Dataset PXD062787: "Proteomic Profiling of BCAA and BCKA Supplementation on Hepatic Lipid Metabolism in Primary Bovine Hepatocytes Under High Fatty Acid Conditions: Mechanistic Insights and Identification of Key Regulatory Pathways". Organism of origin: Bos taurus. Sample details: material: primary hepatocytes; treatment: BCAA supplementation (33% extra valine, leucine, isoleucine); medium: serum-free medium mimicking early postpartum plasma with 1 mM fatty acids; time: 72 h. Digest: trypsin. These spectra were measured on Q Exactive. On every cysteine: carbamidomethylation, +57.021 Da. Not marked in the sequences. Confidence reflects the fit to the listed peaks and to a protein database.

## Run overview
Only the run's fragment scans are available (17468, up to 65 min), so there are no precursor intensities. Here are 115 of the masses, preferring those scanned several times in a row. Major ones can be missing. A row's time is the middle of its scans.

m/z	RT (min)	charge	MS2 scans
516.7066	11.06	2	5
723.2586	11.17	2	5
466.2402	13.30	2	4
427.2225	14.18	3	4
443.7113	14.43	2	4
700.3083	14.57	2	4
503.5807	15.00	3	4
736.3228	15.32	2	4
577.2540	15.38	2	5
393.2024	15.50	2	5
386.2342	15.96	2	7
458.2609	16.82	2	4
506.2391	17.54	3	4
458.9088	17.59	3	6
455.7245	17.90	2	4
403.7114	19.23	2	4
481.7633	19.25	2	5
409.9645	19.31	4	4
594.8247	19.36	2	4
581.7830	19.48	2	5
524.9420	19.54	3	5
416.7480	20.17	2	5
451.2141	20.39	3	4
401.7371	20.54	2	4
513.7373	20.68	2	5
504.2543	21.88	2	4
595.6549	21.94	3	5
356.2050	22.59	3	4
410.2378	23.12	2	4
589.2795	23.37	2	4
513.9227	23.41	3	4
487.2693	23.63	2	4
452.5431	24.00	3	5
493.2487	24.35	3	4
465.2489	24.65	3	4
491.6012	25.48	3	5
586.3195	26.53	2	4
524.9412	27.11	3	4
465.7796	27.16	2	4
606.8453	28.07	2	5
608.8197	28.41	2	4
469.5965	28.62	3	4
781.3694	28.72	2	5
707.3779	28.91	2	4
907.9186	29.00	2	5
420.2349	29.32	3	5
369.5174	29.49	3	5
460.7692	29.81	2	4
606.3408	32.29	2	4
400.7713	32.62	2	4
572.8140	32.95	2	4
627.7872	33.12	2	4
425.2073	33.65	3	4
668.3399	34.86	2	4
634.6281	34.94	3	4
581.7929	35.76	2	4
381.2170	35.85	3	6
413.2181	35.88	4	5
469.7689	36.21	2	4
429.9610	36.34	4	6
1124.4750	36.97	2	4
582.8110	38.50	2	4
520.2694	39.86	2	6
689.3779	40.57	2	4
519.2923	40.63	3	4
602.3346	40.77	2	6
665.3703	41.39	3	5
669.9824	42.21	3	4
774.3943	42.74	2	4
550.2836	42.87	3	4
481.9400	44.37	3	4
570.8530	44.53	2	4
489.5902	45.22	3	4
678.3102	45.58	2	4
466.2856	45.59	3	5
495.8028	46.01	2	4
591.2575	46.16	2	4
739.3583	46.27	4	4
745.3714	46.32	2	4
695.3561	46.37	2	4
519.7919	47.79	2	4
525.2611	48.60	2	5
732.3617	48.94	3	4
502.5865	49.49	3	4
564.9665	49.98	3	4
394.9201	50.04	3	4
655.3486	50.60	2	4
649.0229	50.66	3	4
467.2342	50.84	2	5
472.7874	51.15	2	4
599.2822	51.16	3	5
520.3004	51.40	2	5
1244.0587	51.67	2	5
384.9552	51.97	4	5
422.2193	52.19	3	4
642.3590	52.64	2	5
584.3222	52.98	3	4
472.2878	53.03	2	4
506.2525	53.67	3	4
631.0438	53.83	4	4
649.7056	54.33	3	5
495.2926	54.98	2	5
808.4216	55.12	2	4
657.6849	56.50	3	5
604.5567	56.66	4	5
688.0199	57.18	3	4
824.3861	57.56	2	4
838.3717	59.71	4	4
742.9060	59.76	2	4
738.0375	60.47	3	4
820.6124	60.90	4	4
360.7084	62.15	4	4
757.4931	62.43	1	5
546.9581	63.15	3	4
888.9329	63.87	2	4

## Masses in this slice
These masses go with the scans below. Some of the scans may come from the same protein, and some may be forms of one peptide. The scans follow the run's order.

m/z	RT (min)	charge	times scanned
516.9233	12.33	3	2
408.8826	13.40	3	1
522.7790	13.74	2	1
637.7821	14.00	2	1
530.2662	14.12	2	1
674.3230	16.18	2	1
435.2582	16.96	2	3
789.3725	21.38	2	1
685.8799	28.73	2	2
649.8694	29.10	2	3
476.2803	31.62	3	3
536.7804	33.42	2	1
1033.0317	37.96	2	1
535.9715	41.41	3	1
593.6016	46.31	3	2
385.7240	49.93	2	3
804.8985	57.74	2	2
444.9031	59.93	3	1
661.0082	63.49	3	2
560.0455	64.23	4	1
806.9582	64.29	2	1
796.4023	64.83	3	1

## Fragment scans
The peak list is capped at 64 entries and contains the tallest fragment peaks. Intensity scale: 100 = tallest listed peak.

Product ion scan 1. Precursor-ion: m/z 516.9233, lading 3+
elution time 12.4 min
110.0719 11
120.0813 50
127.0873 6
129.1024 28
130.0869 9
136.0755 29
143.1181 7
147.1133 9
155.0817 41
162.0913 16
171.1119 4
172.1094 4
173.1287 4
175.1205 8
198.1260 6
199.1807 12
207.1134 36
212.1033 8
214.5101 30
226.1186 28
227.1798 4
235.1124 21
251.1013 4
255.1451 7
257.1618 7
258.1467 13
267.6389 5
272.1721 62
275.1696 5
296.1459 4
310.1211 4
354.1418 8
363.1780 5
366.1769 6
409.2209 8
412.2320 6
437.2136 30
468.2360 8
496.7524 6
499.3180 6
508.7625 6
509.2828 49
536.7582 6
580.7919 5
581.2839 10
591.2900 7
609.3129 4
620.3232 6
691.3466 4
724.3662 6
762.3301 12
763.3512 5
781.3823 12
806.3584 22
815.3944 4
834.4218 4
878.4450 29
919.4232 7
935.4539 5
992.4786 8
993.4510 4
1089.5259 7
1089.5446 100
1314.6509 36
Fragment ions: 147.1133 y1 +K | 275.1696 y2 +Q | 412.2320 y3 +H | 509.2828 y4 +P | 255.1451 y4++ | 724.3662 y6 +SQ | 781.3823 y7 +G | 878.4450 y8 +P | 935.4539 y9 +G | 468.2360 y9++ | 992.4786 y10 +G | 496.7524 y10++ | 1089.5446 y11 +P | 580.7919 y12++ +A | 609.3129 y13++ +G | 1314.6509 y14 +P | 235.1124 b2 +FS | 129.1024 y1-H2O | 130.0869 y1-NH3 | 257.1618 y2-H2O | 258.1467 y2-NH3 | 620.3232 y5-NH3 | 536.7582 y11-NH3++ | 207.1134 a2 | 127.0873 int. PG-CO | 155.0817 int. PG | 212.1033 int. PGG | 226.1186 int. QP | 363.1780 int. QPH | 366.1769 int. PGGPG | 437.2136 int. PGAPGG | 110.0719 imm(H) | 120.0813 imm(F)
Top hit: FSPGAPGGPGSQPHQK
Estimated confidence: high, 99%

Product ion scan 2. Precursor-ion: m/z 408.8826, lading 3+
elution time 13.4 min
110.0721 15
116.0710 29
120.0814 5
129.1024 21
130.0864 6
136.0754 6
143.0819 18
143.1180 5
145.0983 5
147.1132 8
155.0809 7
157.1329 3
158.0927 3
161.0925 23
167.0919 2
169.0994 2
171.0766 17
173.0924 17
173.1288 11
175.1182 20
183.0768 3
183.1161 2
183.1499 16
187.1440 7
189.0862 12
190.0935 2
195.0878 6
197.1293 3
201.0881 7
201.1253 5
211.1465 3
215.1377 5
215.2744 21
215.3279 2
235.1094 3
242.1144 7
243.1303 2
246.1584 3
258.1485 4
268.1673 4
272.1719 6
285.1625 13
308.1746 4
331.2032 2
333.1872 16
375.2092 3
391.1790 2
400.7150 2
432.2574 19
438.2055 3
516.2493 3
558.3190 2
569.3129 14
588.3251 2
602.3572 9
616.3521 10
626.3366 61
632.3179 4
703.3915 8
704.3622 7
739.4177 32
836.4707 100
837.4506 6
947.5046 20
Fragment ions: 175.1182 y1 +R | 246.1584 y2 +A | 333.1872 y3 +S | 432.2574 y4 +V | 569.3129 y5 +H | 285.1625 y5++ | 626.3366 y6 +G | 739.4177 y7 +L | 836.4707 y8 +P | 189.0862 b2 +ST | 158.0927 y1-NH3 | 947.5046 y9-H2O | 171.0766 b2-H2O | 242.1144 b3-H2O | 161.0925 a2 | 145.0983 int. TA-CO | 155.0809 int. TA-H2O | 167.0919 int. GH-CO | 173.0924 int. TA | 183.0768 int. AE-H2O | 195.0878 int. GH | 201.0881 int. AE | 268.1673 int. PLG | 110.0721 imm(H)
Top hit: STAEPLGHVSAR
Estimated confidence: high, 99%

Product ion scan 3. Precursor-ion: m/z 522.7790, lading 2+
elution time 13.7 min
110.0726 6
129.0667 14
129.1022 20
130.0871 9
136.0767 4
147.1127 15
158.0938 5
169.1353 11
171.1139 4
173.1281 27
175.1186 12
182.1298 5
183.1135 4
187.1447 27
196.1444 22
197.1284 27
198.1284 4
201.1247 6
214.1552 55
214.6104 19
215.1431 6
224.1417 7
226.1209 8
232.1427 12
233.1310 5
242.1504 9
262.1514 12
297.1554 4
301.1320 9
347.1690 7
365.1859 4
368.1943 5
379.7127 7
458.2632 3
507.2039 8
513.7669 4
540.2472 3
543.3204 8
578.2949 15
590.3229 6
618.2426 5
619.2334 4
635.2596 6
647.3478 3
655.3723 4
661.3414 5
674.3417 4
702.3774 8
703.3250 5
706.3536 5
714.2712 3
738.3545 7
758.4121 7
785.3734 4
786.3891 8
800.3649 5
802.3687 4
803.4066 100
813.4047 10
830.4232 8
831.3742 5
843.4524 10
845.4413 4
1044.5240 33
Fragment ions: 147.1127 y1 +K | 365.1859 y3 +SM | 578.2949 y6 +AAA | 706.3536 y7 +Q | 803.4066 y8 +P | 242.1504 b2 +QI | 129.1022 y1-H2O | 130.0871 y1-NH3 | 224.1417 b2-H2O | 214.1552 a2 | 297.1554 int. PQA | 368.1943 int. PQAA
Top hit: QIPQAAASMK
Estimated confidence: high, 99%

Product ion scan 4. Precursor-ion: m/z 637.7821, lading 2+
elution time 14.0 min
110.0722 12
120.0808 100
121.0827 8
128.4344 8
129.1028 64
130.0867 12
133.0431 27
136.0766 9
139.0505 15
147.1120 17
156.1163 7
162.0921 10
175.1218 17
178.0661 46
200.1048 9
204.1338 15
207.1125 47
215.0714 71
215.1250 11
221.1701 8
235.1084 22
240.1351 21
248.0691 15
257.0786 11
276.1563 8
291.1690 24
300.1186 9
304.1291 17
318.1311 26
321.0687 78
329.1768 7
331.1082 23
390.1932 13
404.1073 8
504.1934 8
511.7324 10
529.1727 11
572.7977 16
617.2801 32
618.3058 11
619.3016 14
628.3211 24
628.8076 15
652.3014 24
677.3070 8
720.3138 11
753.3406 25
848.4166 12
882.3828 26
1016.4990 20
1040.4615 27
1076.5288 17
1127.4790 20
Fragment ions: 147.1120 y1 +K | 204.1338 y2 +G | 291.1690 y3 +S | 652.3014 y6 +TEM | 753.3406 y7 +T | 882.3828 y8 +E | 1040.4615 y10 +SA | 1127.4790 y11 +S | 235.1084 b2 +FS | 129.1028 y1-H2O | 130.0867 y1-NH3 | 511.7324 y10-H2O++ | 304.1291 b3-H2O | 207.1125 a2 | 120.0808 imm(F) | 121.0827 imm(F) isotope
Top hit: FSSAETTEMSGK
Estimated confidence: high, 99%

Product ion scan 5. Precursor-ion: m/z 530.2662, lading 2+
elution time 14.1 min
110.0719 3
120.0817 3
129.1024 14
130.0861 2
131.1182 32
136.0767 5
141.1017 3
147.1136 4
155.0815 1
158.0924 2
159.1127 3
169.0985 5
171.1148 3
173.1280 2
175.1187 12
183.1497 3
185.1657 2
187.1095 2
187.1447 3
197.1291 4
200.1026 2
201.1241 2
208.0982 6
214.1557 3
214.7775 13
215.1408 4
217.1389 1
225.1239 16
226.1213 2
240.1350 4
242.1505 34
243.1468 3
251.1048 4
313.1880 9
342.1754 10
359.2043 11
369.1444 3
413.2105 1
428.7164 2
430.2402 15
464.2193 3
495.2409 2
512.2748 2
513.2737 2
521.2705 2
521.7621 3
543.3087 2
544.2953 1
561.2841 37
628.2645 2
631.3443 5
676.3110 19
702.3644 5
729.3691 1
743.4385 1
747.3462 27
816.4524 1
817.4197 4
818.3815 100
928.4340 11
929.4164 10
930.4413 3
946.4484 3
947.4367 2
Fragment ions: 175.1187 y1 +R | 359.2043 y3 +PS | 430.2402 y4 +A | 561.2841 y5 +M | 676.3110 y6 +D | 747.3462 y7 +A | 818.3815 y8 +A | 946.4484 y9 +Q | 242.1505 b2 +LQ | 313.1880 b3 +A | 158.0924 y1-NH3 | 342.1754 y3-NH3 | 413.2105 y4-NH3 | 928.4340 y9-H2O | 929.4164 y9-NH3 | 225.1239 b2-NH3 | 214.1557 a2 | 521.2705 prec-H2O++ | 521.7621 prec-NH3++ | 141.1017 int. AP-CO | 169.0985 int. AP | 200.1026 int. QA
Top hit: LQAADMAPSR
Estimated confidence: high, 99%

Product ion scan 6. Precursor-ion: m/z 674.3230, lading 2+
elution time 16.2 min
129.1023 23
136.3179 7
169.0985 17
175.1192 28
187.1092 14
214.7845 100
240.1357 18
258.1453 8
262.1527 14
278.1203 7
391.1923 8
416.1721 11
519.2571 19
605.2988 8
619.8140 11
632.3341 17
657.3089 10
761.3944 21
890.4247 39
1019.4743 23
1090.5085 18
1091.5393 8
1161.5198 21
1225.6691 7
Fragment ions: 175.1192 y1 +R | 262.1527 y2 +S | 391.1923 y3 +E | 519.2571 y4 +Q | 632.3341 y5 +L | 890.4247 y7 +EE | 1019.4743 y8 +E | 1090.5085 y9 +A | 1161.5198 y10 +A | 187.1092 b2 +VS | 258.1453 b3 +A | 169.0985 b2-H2O | 240.1357 b3-H2O
Top hit: VSAAEEELQESR
Estimated confidence: high, 99%

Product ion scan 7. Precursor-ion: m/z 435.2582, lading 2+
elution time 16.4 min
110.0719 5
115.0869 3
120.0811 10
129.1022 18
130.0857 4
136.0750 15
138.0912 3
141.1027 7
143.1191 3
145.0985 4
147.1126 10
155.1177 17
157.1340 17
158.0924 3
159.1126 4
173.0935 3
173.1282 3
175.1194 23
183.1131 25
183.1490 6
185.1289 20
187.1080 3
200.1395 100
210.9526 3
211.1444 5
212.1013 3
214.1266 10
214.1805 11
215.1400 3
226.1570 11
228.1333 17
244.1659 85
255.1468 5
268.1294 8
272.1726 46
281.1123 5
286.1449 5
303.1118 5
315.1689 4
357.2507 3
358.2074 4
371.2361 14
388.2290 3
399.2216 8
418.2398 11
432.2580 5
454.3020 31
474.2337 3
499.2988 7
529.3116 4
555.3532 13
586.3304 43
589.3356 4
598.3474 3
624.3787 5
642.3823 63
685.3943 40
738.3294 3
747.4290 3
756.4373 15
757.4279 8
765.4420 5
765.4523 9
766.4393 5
Fragment ions: 147.1126 y1 +K | 244.1659 y2 +P | 357.2507 y3 +L | 454.3020 y4 +P | 555.3532 y5 +T | 642.3823 y6 +S | 228.1333 b2 +NL | 315.1689 b3 +S | 129.1022 y1-H2O | 130.0857 y1-NH3 | 226.1570 y2-H2O | 624.3787 y6-H2O | 200.1395 a2 | 399.2216 int. LSTP
Top hit: NLSTPLPK
Estimated confidence: high, 99%

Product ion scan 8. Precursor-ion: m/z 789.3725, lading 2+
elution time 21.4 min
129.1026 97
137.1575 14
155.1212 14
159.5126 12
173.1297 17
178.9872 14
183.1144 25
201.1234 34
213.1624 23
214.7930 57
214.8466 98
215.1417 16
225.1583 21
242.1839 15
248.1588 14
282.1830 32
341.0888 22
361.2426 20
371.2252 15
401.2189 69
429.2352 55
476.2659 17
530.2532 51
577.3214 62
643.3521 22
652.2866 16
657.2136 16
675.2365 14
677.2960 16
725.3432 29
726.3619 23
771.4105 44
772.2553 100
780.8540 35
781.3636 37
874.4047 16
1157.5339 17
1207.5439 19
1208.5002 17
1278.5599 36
Fragment ions: 401.2189 y3 +PER | 530.2532 y4 +E | 1278.5599 y11 | 201.1234 b2 +VT | 371.2252 b4 +VA | 183.1144 b2-H2O | 282.1830 b3-H2O | 173.1297 a2 | 780.8540 prec-NH3++
Top hit: VTVAGQNCAFEPER
Estimated confidence: fairly high, 90%

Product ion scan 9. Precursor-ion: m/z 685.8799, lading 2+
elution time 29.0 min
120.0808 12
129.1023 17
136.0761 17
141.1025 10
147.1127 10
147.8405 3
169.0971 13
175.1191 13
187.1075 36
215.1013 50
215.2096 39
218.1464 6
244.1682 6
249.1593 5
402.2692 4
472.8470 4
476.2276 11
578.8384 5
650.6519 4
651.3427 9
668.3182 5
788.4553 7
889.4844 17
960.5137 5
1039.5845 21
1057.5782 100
Fragment ions: 147.1127 y1 +K | 218.1464 y2 +A | 402.2692 y4 +AL | 788.4553 y8 | 889.4844 y9 +T | 960.5137 y10 +A | 1057.5782 y11 +P | 578.8384 y12++ +V | 215.1013 b2 +DV | 129.1023 y1-H2O | 1039.5845 y11-H2O | 187.1075 a2 | 141.1025 int. PA-CO | 169.0971 int. PA
Top hit: DVVPATETGVALAK
Estimated confidence: high, 99%

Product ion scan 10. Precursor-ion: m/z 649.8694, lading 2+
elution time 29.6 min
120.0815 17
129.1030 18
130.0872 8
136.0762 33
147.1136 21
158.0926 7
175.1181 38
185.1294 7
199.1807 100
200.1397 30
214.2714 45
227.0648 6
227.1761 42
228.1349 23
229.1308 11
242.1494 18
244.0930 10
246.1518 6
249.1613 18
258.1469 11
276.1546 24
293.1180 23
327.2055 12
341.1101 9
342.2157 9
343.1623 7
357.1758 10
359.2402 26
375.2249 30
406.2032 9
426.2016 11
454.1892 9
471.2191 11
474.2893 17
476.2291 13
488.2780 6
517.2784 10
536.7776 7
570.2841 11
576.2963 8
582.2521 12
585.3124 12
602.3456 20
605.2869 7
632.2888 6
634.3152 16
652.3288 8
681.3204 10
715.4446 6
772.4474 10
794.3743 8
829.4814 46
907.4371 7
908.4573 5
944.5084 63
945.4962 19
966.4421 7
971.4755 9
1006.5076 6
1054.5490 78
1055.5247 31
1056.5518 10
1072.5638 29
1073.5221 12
Fragment ions: 147.1136 y1 +K | 276.1546 y2 +E | 375.2249 y3 +V | 474.2893 y4 +V | 602.3456 y5 +Q | 715.4446 y6 +L | 772.4474 y7 +G | 829.4814 y8 +G | 944.5084 y9 +D | 1072.5638 y10 +Q | 536.7776 y10++ | 227.1761 b2 +IL | 129.1030 y1-H2O | 130.0872 y1-NH3 | 258.1469 y2-H2O | 1054.5490 y10-H2O | 1055.5247 y10-NH3 | 199.1807 a2 | 200.1397 int. QV-CO | 228.1349 int. QV | 242.1494 int. LQ | 244.0930 int. QD | 327.2055 int. QVV | 343.1623 int. DGGL | 357.1758 int. LQD
Top hit: ILQDGGLQVVEK
Estimated confidence: high, 99%

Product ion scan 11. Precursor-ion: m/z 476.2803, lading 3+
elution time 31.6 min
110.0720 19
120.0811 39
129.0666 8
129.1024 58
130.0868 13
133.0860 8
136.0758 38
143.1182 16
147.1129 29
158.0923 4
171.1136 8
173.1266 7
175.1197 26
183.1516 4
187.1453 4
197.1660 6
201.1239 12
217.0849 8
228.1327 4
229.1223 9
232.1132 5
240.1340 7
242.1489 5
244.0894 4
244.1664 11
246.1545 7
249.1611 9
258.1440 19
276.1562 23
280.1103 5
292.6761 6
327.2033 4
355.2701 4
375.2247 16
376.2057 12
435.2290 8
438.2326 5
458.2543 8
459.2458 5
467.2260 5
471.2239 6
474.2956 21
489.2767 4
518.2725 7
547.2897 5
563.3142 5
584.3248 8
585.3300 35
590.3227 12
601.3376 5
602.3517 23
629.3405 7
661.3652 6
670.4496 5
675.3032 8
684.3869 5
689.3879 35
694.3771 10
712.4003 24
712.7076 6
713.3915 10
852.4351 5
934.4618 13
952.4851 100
Relative to scan 10, the neutral mass is about 128.09 Da heavier. Recurring here: scan 10's y1, y2, y3, y4 and y5. Moved by the same mass: scan 10's b2 to 355.2701 (b3 here).
Fragment ions: 147.1129 y1 +K | 276.1562 y2 +E | 375.2247 y3 +V | 474.2956 y4 +V | 602.3517 y5 +Q | 355.2701 b3 +KIL | 712.4003 b7 | 129.1024 y1-H2O | 130.0868 y1-NH3 | 258.1440 y2-H2O | 585.3300 y5-NH3 | 292.6761 y5-H2O++ | 584.3248 y11-H2O++ | 228.1327 int. GGL | 327.2033 int. QVV
Top hit: KILQDGGLQVVEK
Estimated confidence: high, 99%

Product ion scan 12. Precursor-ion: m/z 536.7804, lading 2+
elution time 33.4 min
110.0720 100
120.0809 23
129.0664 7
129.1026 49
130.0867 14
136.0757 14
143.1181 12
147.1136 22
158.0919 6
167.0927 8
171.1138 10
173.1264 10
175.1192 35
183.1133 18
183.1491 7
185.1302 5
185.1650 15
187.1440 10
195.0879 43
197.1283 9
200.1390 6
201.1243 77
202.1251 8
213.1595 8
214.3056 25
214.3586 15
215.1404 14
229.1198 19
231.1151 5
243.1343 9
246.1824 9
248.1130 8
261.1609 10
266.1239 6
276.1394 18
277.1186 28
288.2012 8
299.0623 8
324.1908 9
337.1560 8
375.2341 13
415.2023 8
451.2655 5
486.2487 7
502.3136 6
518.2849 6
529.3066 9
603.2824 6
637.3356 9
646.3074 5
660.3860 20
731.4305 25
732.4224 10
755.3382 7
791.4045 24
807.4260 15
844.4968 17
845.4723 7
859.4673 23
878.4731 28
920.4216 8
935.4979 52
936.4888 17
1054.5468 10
Fragment ions: 175.1192 y1 +R | 375.2341 y3 +VT | 637.3356 y5 +FD | 807.4260 y7 +GL | 878.4731 y8 +A | 935.4979 y9 +G | 195.0879 b2 +HG | 266.1239 b3 +A | 158.0919 y1-NH3 | 248.1130 b3-H2O | 167.0927 a2 | 110.0720 imm(H) | 120.0809 imm(F)
Top hit: HGAGLFDVTR
Estimated confidence: high, 99%

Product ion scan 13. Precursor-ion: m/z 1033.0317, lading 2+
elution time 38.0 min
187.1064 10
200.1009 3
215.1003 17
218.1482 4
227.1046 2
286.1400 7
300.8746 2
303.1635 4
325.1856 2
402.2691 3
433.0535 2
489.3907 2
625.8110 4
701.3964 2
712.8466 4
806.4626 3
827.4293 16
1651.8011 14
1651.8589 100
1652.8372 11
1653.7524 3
Fragment ions: 218.1482 y2 +AK | 402.2691 y4 +AL | 701.3964 y7 +NNA | 1651.8589 y16 | 215.1003 b2 +DV | 286.1400 b3 +A | 187.1064 a2 | 200.1009 int. AQ
Top hit: DVAQPPETEVNLANNAALAK
Estimated confidence: fairly high, 90%

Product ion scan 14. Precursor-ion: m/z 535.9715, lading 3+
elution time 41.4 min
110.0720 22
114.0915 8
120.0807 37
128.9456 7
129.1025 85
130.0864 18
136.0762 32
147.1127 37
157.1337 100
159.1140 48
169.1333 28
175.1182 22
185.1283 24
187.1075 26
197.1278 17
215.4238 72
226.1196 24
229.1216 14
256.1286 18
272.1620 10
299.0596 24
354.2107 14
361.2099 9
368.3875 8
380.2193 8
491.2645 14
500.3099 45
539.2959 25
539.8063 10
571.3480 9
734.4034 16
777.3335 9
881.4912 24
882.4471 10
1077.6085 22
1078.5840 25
Fragment ions: 147.1127 y1 +K | 500.3099 y4 +PQK | 571.3480 y5 +A | 881.4912 y7 +FY | 1077.6085 y9 +PV | 185.1283 b2 +AI | 272.1620 b3 +S | 129.1025 y1-H2O | 130.0864 y1-NH3 | 157.1337 a2 | 256.1286 int. SAP | 354.2107 int. PQK | 120.0807 imm(F) | 136.0762 imm(Y)
Top hit: AISVSAPVFYAPQKK
Estimated confidence: high, 99%

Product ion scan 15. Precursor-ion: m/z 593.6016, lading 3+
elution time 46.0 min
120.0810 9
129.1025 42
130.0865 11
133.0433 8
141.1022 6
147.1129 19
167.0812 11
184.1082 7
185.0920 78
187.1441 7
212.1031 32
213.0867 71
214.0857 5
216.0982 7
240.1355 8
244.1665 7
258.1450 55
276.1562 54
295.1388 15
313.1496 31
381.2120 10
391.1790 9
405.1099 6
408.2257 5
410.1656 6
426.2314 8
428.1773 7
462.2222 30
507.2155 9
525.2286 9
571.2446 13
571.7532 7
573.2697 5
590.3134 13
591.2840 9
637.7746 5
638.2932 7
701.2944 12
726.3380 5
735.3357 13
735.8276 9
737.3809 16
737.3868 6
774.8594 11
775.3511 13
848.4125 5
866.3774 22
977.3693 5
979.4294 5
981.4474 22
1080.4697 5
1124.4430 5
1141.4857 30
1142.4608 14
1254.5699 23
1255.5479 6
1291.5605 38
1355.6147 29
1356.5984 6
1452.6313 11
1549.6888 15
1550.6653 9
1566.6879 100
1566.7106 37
Fragment ions: none made
Top hit: not identified

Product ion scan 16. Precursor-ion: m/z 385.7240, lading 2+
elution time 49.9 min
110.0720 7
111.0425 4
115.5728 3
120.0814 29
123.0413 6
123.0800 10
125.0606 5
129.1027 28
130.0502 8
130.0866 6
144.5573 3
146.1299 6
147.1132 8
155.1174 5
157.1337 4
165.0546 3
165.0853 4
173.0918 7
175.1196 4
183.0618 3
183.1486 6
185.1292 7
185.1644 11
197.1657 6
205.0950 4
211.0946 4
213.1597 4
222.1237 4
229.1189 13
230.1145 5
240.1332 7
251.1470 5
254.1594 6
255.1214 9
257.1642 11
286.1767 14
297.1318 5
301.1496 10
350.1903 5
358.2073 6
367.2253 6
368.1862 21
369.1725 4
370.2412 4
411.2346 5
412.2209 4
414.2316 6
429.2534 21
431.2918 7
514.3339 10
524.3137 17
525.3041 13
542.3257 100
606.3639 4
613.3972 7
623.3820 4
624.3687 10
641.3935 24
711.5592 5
Fragment ions: 147.1132 y1 +K | 542.3257 y5 | 641.3935 y6 +V | 229.1189 b2 +EV | 129.1027 y1-H2O | 130.0866 y1-NH3 | 525.3041 y5-NH3 | 624.3687 y6-NH3
Top hit: EVQAVPK
Estimated confidence: low, 55%

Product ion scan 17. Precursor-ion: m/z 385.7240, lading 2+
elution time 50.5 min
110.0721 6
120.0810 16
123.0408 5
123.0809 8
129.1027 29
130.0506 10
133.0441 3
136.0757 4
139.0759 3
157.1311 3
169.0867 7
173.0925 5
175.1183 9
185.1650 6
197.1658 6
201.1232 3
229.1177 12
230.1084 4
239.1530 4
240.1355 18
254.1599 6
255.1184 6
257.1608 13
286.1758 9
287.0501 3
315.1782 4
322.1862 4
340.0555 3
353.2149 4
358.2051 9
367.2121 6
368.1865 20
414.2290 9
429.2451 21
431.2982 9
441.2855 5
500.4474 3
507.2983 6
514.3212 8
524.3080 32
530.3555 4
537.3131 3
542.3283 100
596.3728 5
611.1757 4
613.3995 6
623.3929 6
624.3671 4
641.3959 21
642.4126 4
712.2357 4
Fragment ions: 542.3283 y5 | 641.3959 y6 +V | 229.1177 b2 +EV | 129.1027 y1-H2O | 624.3671 y6-NH3 | 201.1232 a2
Top hit: EVQAVPK
Estimated confidence: low, 55%

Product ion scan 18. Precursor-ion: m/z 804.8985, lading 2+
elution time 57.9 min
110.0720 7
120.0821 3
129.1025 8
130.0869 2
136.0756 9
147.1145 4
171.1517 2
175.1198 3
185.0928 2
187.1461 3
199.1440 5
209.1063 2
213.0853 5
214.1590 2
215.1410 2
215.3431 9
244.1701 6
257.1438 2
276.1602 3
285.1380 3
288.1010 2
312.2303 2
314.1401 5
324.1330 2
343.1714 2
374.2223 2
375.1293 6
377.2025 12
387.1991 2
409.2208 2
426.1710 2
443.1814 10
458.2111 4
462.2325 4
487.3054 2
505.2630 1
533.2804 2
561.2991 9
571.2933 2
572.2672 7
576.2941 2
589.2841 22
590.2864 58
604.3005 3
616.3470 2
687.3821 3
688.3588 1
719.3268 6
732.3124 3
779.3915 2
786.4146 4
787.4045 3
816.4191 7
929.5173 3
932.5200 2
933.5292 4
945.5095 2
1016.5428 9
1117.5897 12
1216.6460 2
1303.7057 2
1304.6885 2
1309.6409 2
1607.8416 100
Fragment ions: 175.1198 y1 +R | 374.2223 y3 +QA | 487.3054 y4 +L | 616.3470 y5 +E | 687.3821 y6 +A | 816.4191 y7 +E | 929.5173 y8 +L | 1016.5428 y9 +S | 1117.5897 y10 +T | 1216.6460 y11 +V | 1303.7057 y12 +S | 288.1010 b3-H2O | 375.1293 b4-H2O
Top hit: SSMSVTSLEAELQAR
Estimated confidence: fairly high, 90%

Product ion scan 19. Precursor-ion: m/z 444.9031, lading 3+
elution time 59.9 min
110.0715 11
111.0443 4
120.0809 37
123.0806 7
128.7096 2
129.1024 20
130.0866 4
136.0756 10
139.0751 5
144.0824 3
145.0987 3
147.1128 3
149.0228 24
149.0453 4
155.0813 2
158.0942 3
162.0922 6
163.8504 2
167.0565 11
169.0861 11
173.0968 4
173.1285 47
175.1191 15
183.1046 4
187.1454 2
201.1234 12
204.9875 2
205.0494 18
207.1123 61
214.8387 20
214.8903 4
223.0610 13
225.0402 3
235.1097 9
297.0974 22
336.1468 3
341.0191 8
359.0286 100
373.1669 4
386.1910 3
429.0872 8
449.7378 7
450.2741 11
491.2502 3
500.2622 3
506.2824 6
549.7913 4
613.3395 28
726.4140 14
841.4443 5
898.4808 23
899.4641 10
Fragment ions: 175.1191 y1 +R | 450.2741 y3 +FK | 613.3395 y4 +Y | 726.4140 y5 +I | 841.4443 y6 +D | 898.4808 y7 +G | 449.7378 y7++ | 506.2824 y8++ +L | 549.7913 y9++ +S | 235.1097 b2 +SF | 158.0942 y1-NH3 | 207.1123 a2 | 373.1669 int. SLGD | 120.0809 imm(F) | 136.0756 imm(Y)
Top hit: SFSLGDIYFKR
Estimated confidence: high, 99%

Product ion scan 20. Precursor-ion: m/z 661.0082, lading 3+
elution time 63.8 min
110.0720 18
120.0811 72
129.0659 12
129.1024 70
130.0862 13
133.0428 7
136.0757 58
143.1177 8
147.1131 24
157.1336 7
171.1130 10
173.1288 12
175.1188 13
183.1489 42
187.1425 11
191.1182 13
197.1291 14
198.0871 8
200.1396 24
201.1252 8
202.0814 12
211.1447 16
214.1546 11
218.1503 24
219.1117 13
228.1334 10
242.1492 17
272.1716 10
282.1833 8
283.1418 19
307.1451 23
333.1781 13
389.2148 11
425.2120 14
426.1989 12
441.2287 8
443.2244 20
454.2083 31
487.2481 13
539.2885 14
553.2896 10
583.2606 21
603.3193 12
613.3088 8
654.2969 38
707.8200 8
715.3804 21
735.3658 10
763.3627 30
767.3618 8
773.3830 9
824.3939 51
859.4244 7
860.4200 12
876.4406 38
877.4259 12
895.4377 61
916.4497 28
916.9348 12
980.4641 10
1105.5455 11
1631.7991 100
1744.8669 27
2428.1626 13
Fragment ions: 147.1131 y1 +K | 307.1451 y2 +C | 454.2083 y3 +F | 583.2606 y4 +E | 654.2969 y5 +A | 767.3618 y6 +L | 824.3939 y7 +G | 895.4377 y8 +A | 553.2896 y10++ +PI | 228.1334 b2 +NL | 763.3627 b6 | 876.4406 b7 +L | 487.2481 b8++ +P | 129.1024 y1-H2O | 130.0862 y1-NH3 | 877.4259 y8-H2O | 859.4244 b7-NH3 | 200.1396 a2 | 735.3658 a6 | 129.0659 int. AG | 143.1177 int. GL-CO | 171.1130 int. GL | 183.1489 int. LP-CO | 211.1447 int. LP | 242.1492 int. IAG | 282.1833 int. PIA | 120.0811 imm(F) | 133.0428 imm(C(cam)) | 136.0757 imm(Y)
Top hit: NLDKEYLPIAGLAEFCK
Estimated confidence: high, 99%

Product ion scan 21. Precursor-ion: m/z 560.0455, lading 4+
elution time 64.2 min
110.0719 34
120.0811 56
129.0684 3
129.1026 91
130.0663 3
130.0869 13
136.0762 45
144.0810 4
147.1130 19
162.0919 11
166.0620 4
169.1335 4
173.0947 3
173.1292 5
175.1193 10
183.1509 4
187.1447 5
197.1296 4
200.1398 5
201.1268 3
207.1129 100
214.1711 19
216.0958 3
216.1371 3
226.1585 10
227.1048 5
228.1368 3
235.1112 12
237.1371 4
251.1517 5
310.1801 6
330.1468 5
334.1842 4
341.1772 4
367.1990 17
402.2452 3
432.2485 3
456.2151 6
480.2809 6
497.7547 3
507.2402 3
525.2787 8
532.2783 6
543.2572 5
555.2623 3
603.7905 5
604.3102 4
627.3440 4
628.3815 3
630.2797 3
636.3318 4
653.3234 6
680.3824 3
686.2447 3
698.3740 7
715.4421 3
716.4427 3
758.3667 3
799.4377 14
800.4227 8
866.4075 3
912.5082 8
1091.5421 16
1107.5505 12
Fragment ions: 147.1130 y1 +K | 310.1801 y2 +Y | 367.1990 y3 +G | 480.2809 y4 +L | 627.3440 y5 +F | 698.3740 y6 +A | 799.4377 y7 +T | 912.5082 y8 +L | 235.1112 b2 +SF | 129.1026 y1-H2O | 130.0869 y1-NH3 | 341.1772 y6-NH3++ | 207.1129 a2 | 169.1335 int. PV-CO | 197.1296 int. PV | 237.1371 int. VH | 251.1517 int. HL | 110.0719 imm(H) | 120.0811 imm(F) | 136.0762 imm(Y)
Top hit: SFPKDDSSKPVHLTAFLGYK
Estimated confidence: fairly high, 90%

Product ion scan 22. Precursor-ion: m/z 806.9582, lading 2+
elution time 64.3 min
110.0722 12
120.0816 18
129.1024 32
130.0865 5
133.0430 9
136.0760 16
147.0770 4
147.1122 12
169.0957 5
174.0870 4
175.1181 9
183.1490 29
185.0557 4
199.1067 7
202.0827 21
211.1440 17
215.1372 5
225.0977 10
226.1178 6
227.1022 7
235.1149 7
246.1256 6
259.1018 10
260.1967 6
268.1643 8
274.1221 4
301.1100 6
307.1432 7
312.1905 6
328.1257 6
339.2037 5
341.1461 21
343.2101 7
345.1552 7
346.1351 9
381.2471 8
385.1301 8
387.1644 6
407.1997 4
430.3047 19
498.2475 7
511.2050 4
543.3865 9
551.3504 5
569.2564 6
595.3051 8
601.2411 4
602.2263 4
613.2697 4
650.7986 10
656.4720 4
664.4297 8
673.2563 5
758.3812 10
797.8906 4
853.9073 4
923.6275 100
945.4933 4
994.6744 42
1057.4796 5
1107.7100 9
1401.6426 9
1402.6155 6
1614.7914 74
Fragment ions: 147.1122 y1 +K | 260.1967 y2 +L | 430.3047 y4 +GL | 543.3865 y5 +I | 656.4720 y6 +I | 923.6275 y9 +PAV | 994.6744 y10 +A | 202.0827 b2 +NS | 259.1018 b3 +G | 346.1351 b4 +S | 129.1024 y1-H2O | 130.0865 y1-NH3 | 185.0557 b2-NH3 | 328.1257 b4-H2O | 601.2411 b6-H2O | 602.2263 b6-NH3 | 673.2563 b7-NH3 | 174.0870 a2 | 268.1643 int. PAV | 339.2037 int. APAV | 381.2471 int. PAVI | 133.0430 imm(C(cam))
Top hit: NSGSCLAPAVIIGLLK
Estimated confidence: high, 99%

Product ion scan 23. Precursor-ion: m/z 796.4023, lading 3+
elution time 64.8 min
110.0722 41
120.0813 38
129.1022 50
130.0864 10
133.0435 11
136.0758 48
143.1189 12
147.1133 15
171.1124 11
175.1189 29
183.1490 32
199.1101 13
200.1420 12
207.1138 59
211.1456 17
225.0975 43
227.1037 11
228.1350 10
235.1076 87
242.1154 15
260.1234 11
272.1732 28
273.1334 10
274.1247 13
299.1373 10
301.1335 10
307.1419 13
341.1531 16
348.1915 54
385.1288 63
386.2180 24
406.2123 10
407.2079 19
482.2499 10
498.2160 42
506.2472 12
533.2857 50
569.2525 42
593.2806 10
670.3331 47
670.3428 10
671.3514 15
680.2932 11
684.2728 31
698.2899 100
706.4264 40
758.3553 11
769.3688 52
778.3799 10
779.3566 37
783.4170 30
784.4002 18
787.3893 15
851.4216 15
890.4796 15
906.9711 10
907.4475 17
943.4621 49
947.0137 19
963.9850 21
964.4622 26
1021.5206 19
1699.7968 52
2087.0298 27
Fragment ions: 175.1189 y1 +R | 272.1732 y2 +P | 386.2180 y3 +N | 533.2857 y4 +F | 670.3428 y5 +H | 783.4170 y6 +L | 943.4621 y7 +C | 1699.7968 y14 | 235.1076 b2 +SF | 348.1915 b3 +L | 207.1138 a2 | 110.0722 imm(H) | 120.0813 imm(F) | 133.0435 imm(C(cam))
Top hit: SFLLNLGKDDNNLCLHFNPR
Estimated confidence: high, 99%

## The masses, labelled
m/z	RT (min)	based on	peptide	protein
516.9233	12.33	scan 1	FSPGAPGGPGSQPHQK	ZYX
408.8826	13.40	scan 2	STAEPLGHVSAR	LPP
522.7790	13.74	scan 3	QIPQAAASMK	PHGDH
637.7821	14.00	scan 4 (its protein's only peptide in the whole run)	FSSAETTEMSGK	DHRS1 (rests on one peptide)
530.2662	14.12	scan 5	LQAADMAPSR	MAP4
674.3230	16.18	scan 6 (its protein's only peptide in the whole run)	VSAAEEELQESR	RRBP1 (rests on one peptide)
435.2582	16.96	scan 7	NLSTPLPK	MAP4
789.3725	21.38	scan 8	VTVAGQNCAFEPER	PLXNB2
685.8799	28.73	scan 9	DVVPATETGVALAK	MAP4
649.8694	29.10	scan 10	ILQDGGLQVVEK	PHGDH
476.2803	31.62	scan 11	KILQDGGLQVVEK	PHGDH
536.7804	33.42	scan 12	HGAGLFDVTR	TPP1
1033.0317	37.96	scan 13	DVAQPPETEVNLANNAALAK	MAP4
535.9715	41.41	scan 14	AISVSAPVFYAPQKK	ZYX
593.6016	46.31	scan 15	unknown	-
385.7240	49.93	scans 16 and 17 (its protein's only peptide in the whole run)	EVQAVPK (uncertain)	APC2, if the peptide is right (rests on one peptide)
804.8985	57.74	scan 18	SSMSVTSLEAELQAR	SFXN1
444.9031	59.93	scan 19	SFSLGDIYFKR	IGF2R
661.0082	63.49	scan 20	NLDKEYLPIAGLAEFCK	GOT2
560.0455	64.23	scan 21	SFPKDDSSKPVHLTAFLGYK	RPL3
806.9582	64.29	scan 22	NSGSCLAPAVIIGLLK	PHGDH
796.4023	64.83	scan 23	SFLLNLGKDDNNLCLHFNPR	LGALS1

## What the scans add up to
- Scans 1 and 14: 2 peptides of Zyxin (ZYX, F6PUM3). These scans cover residues 62-76 and 321-336 of its 612 residues.
- Scans 3, 10, 11 and 22: 4 peptides of D-3-phosphoglycerate dehydrogenase (PHGDH, Q5EAD2). These scans cover residues 21-33, 120-129 and 365-380 of its 533 residues.
- Scans 5, 7, 9 and 13: 4 peptides of Microtubule-associated protein 4 (MAP4, P36225). These scans cover residues 245-254, 263-276, 508-527 and 772-779 of its 1072 residues.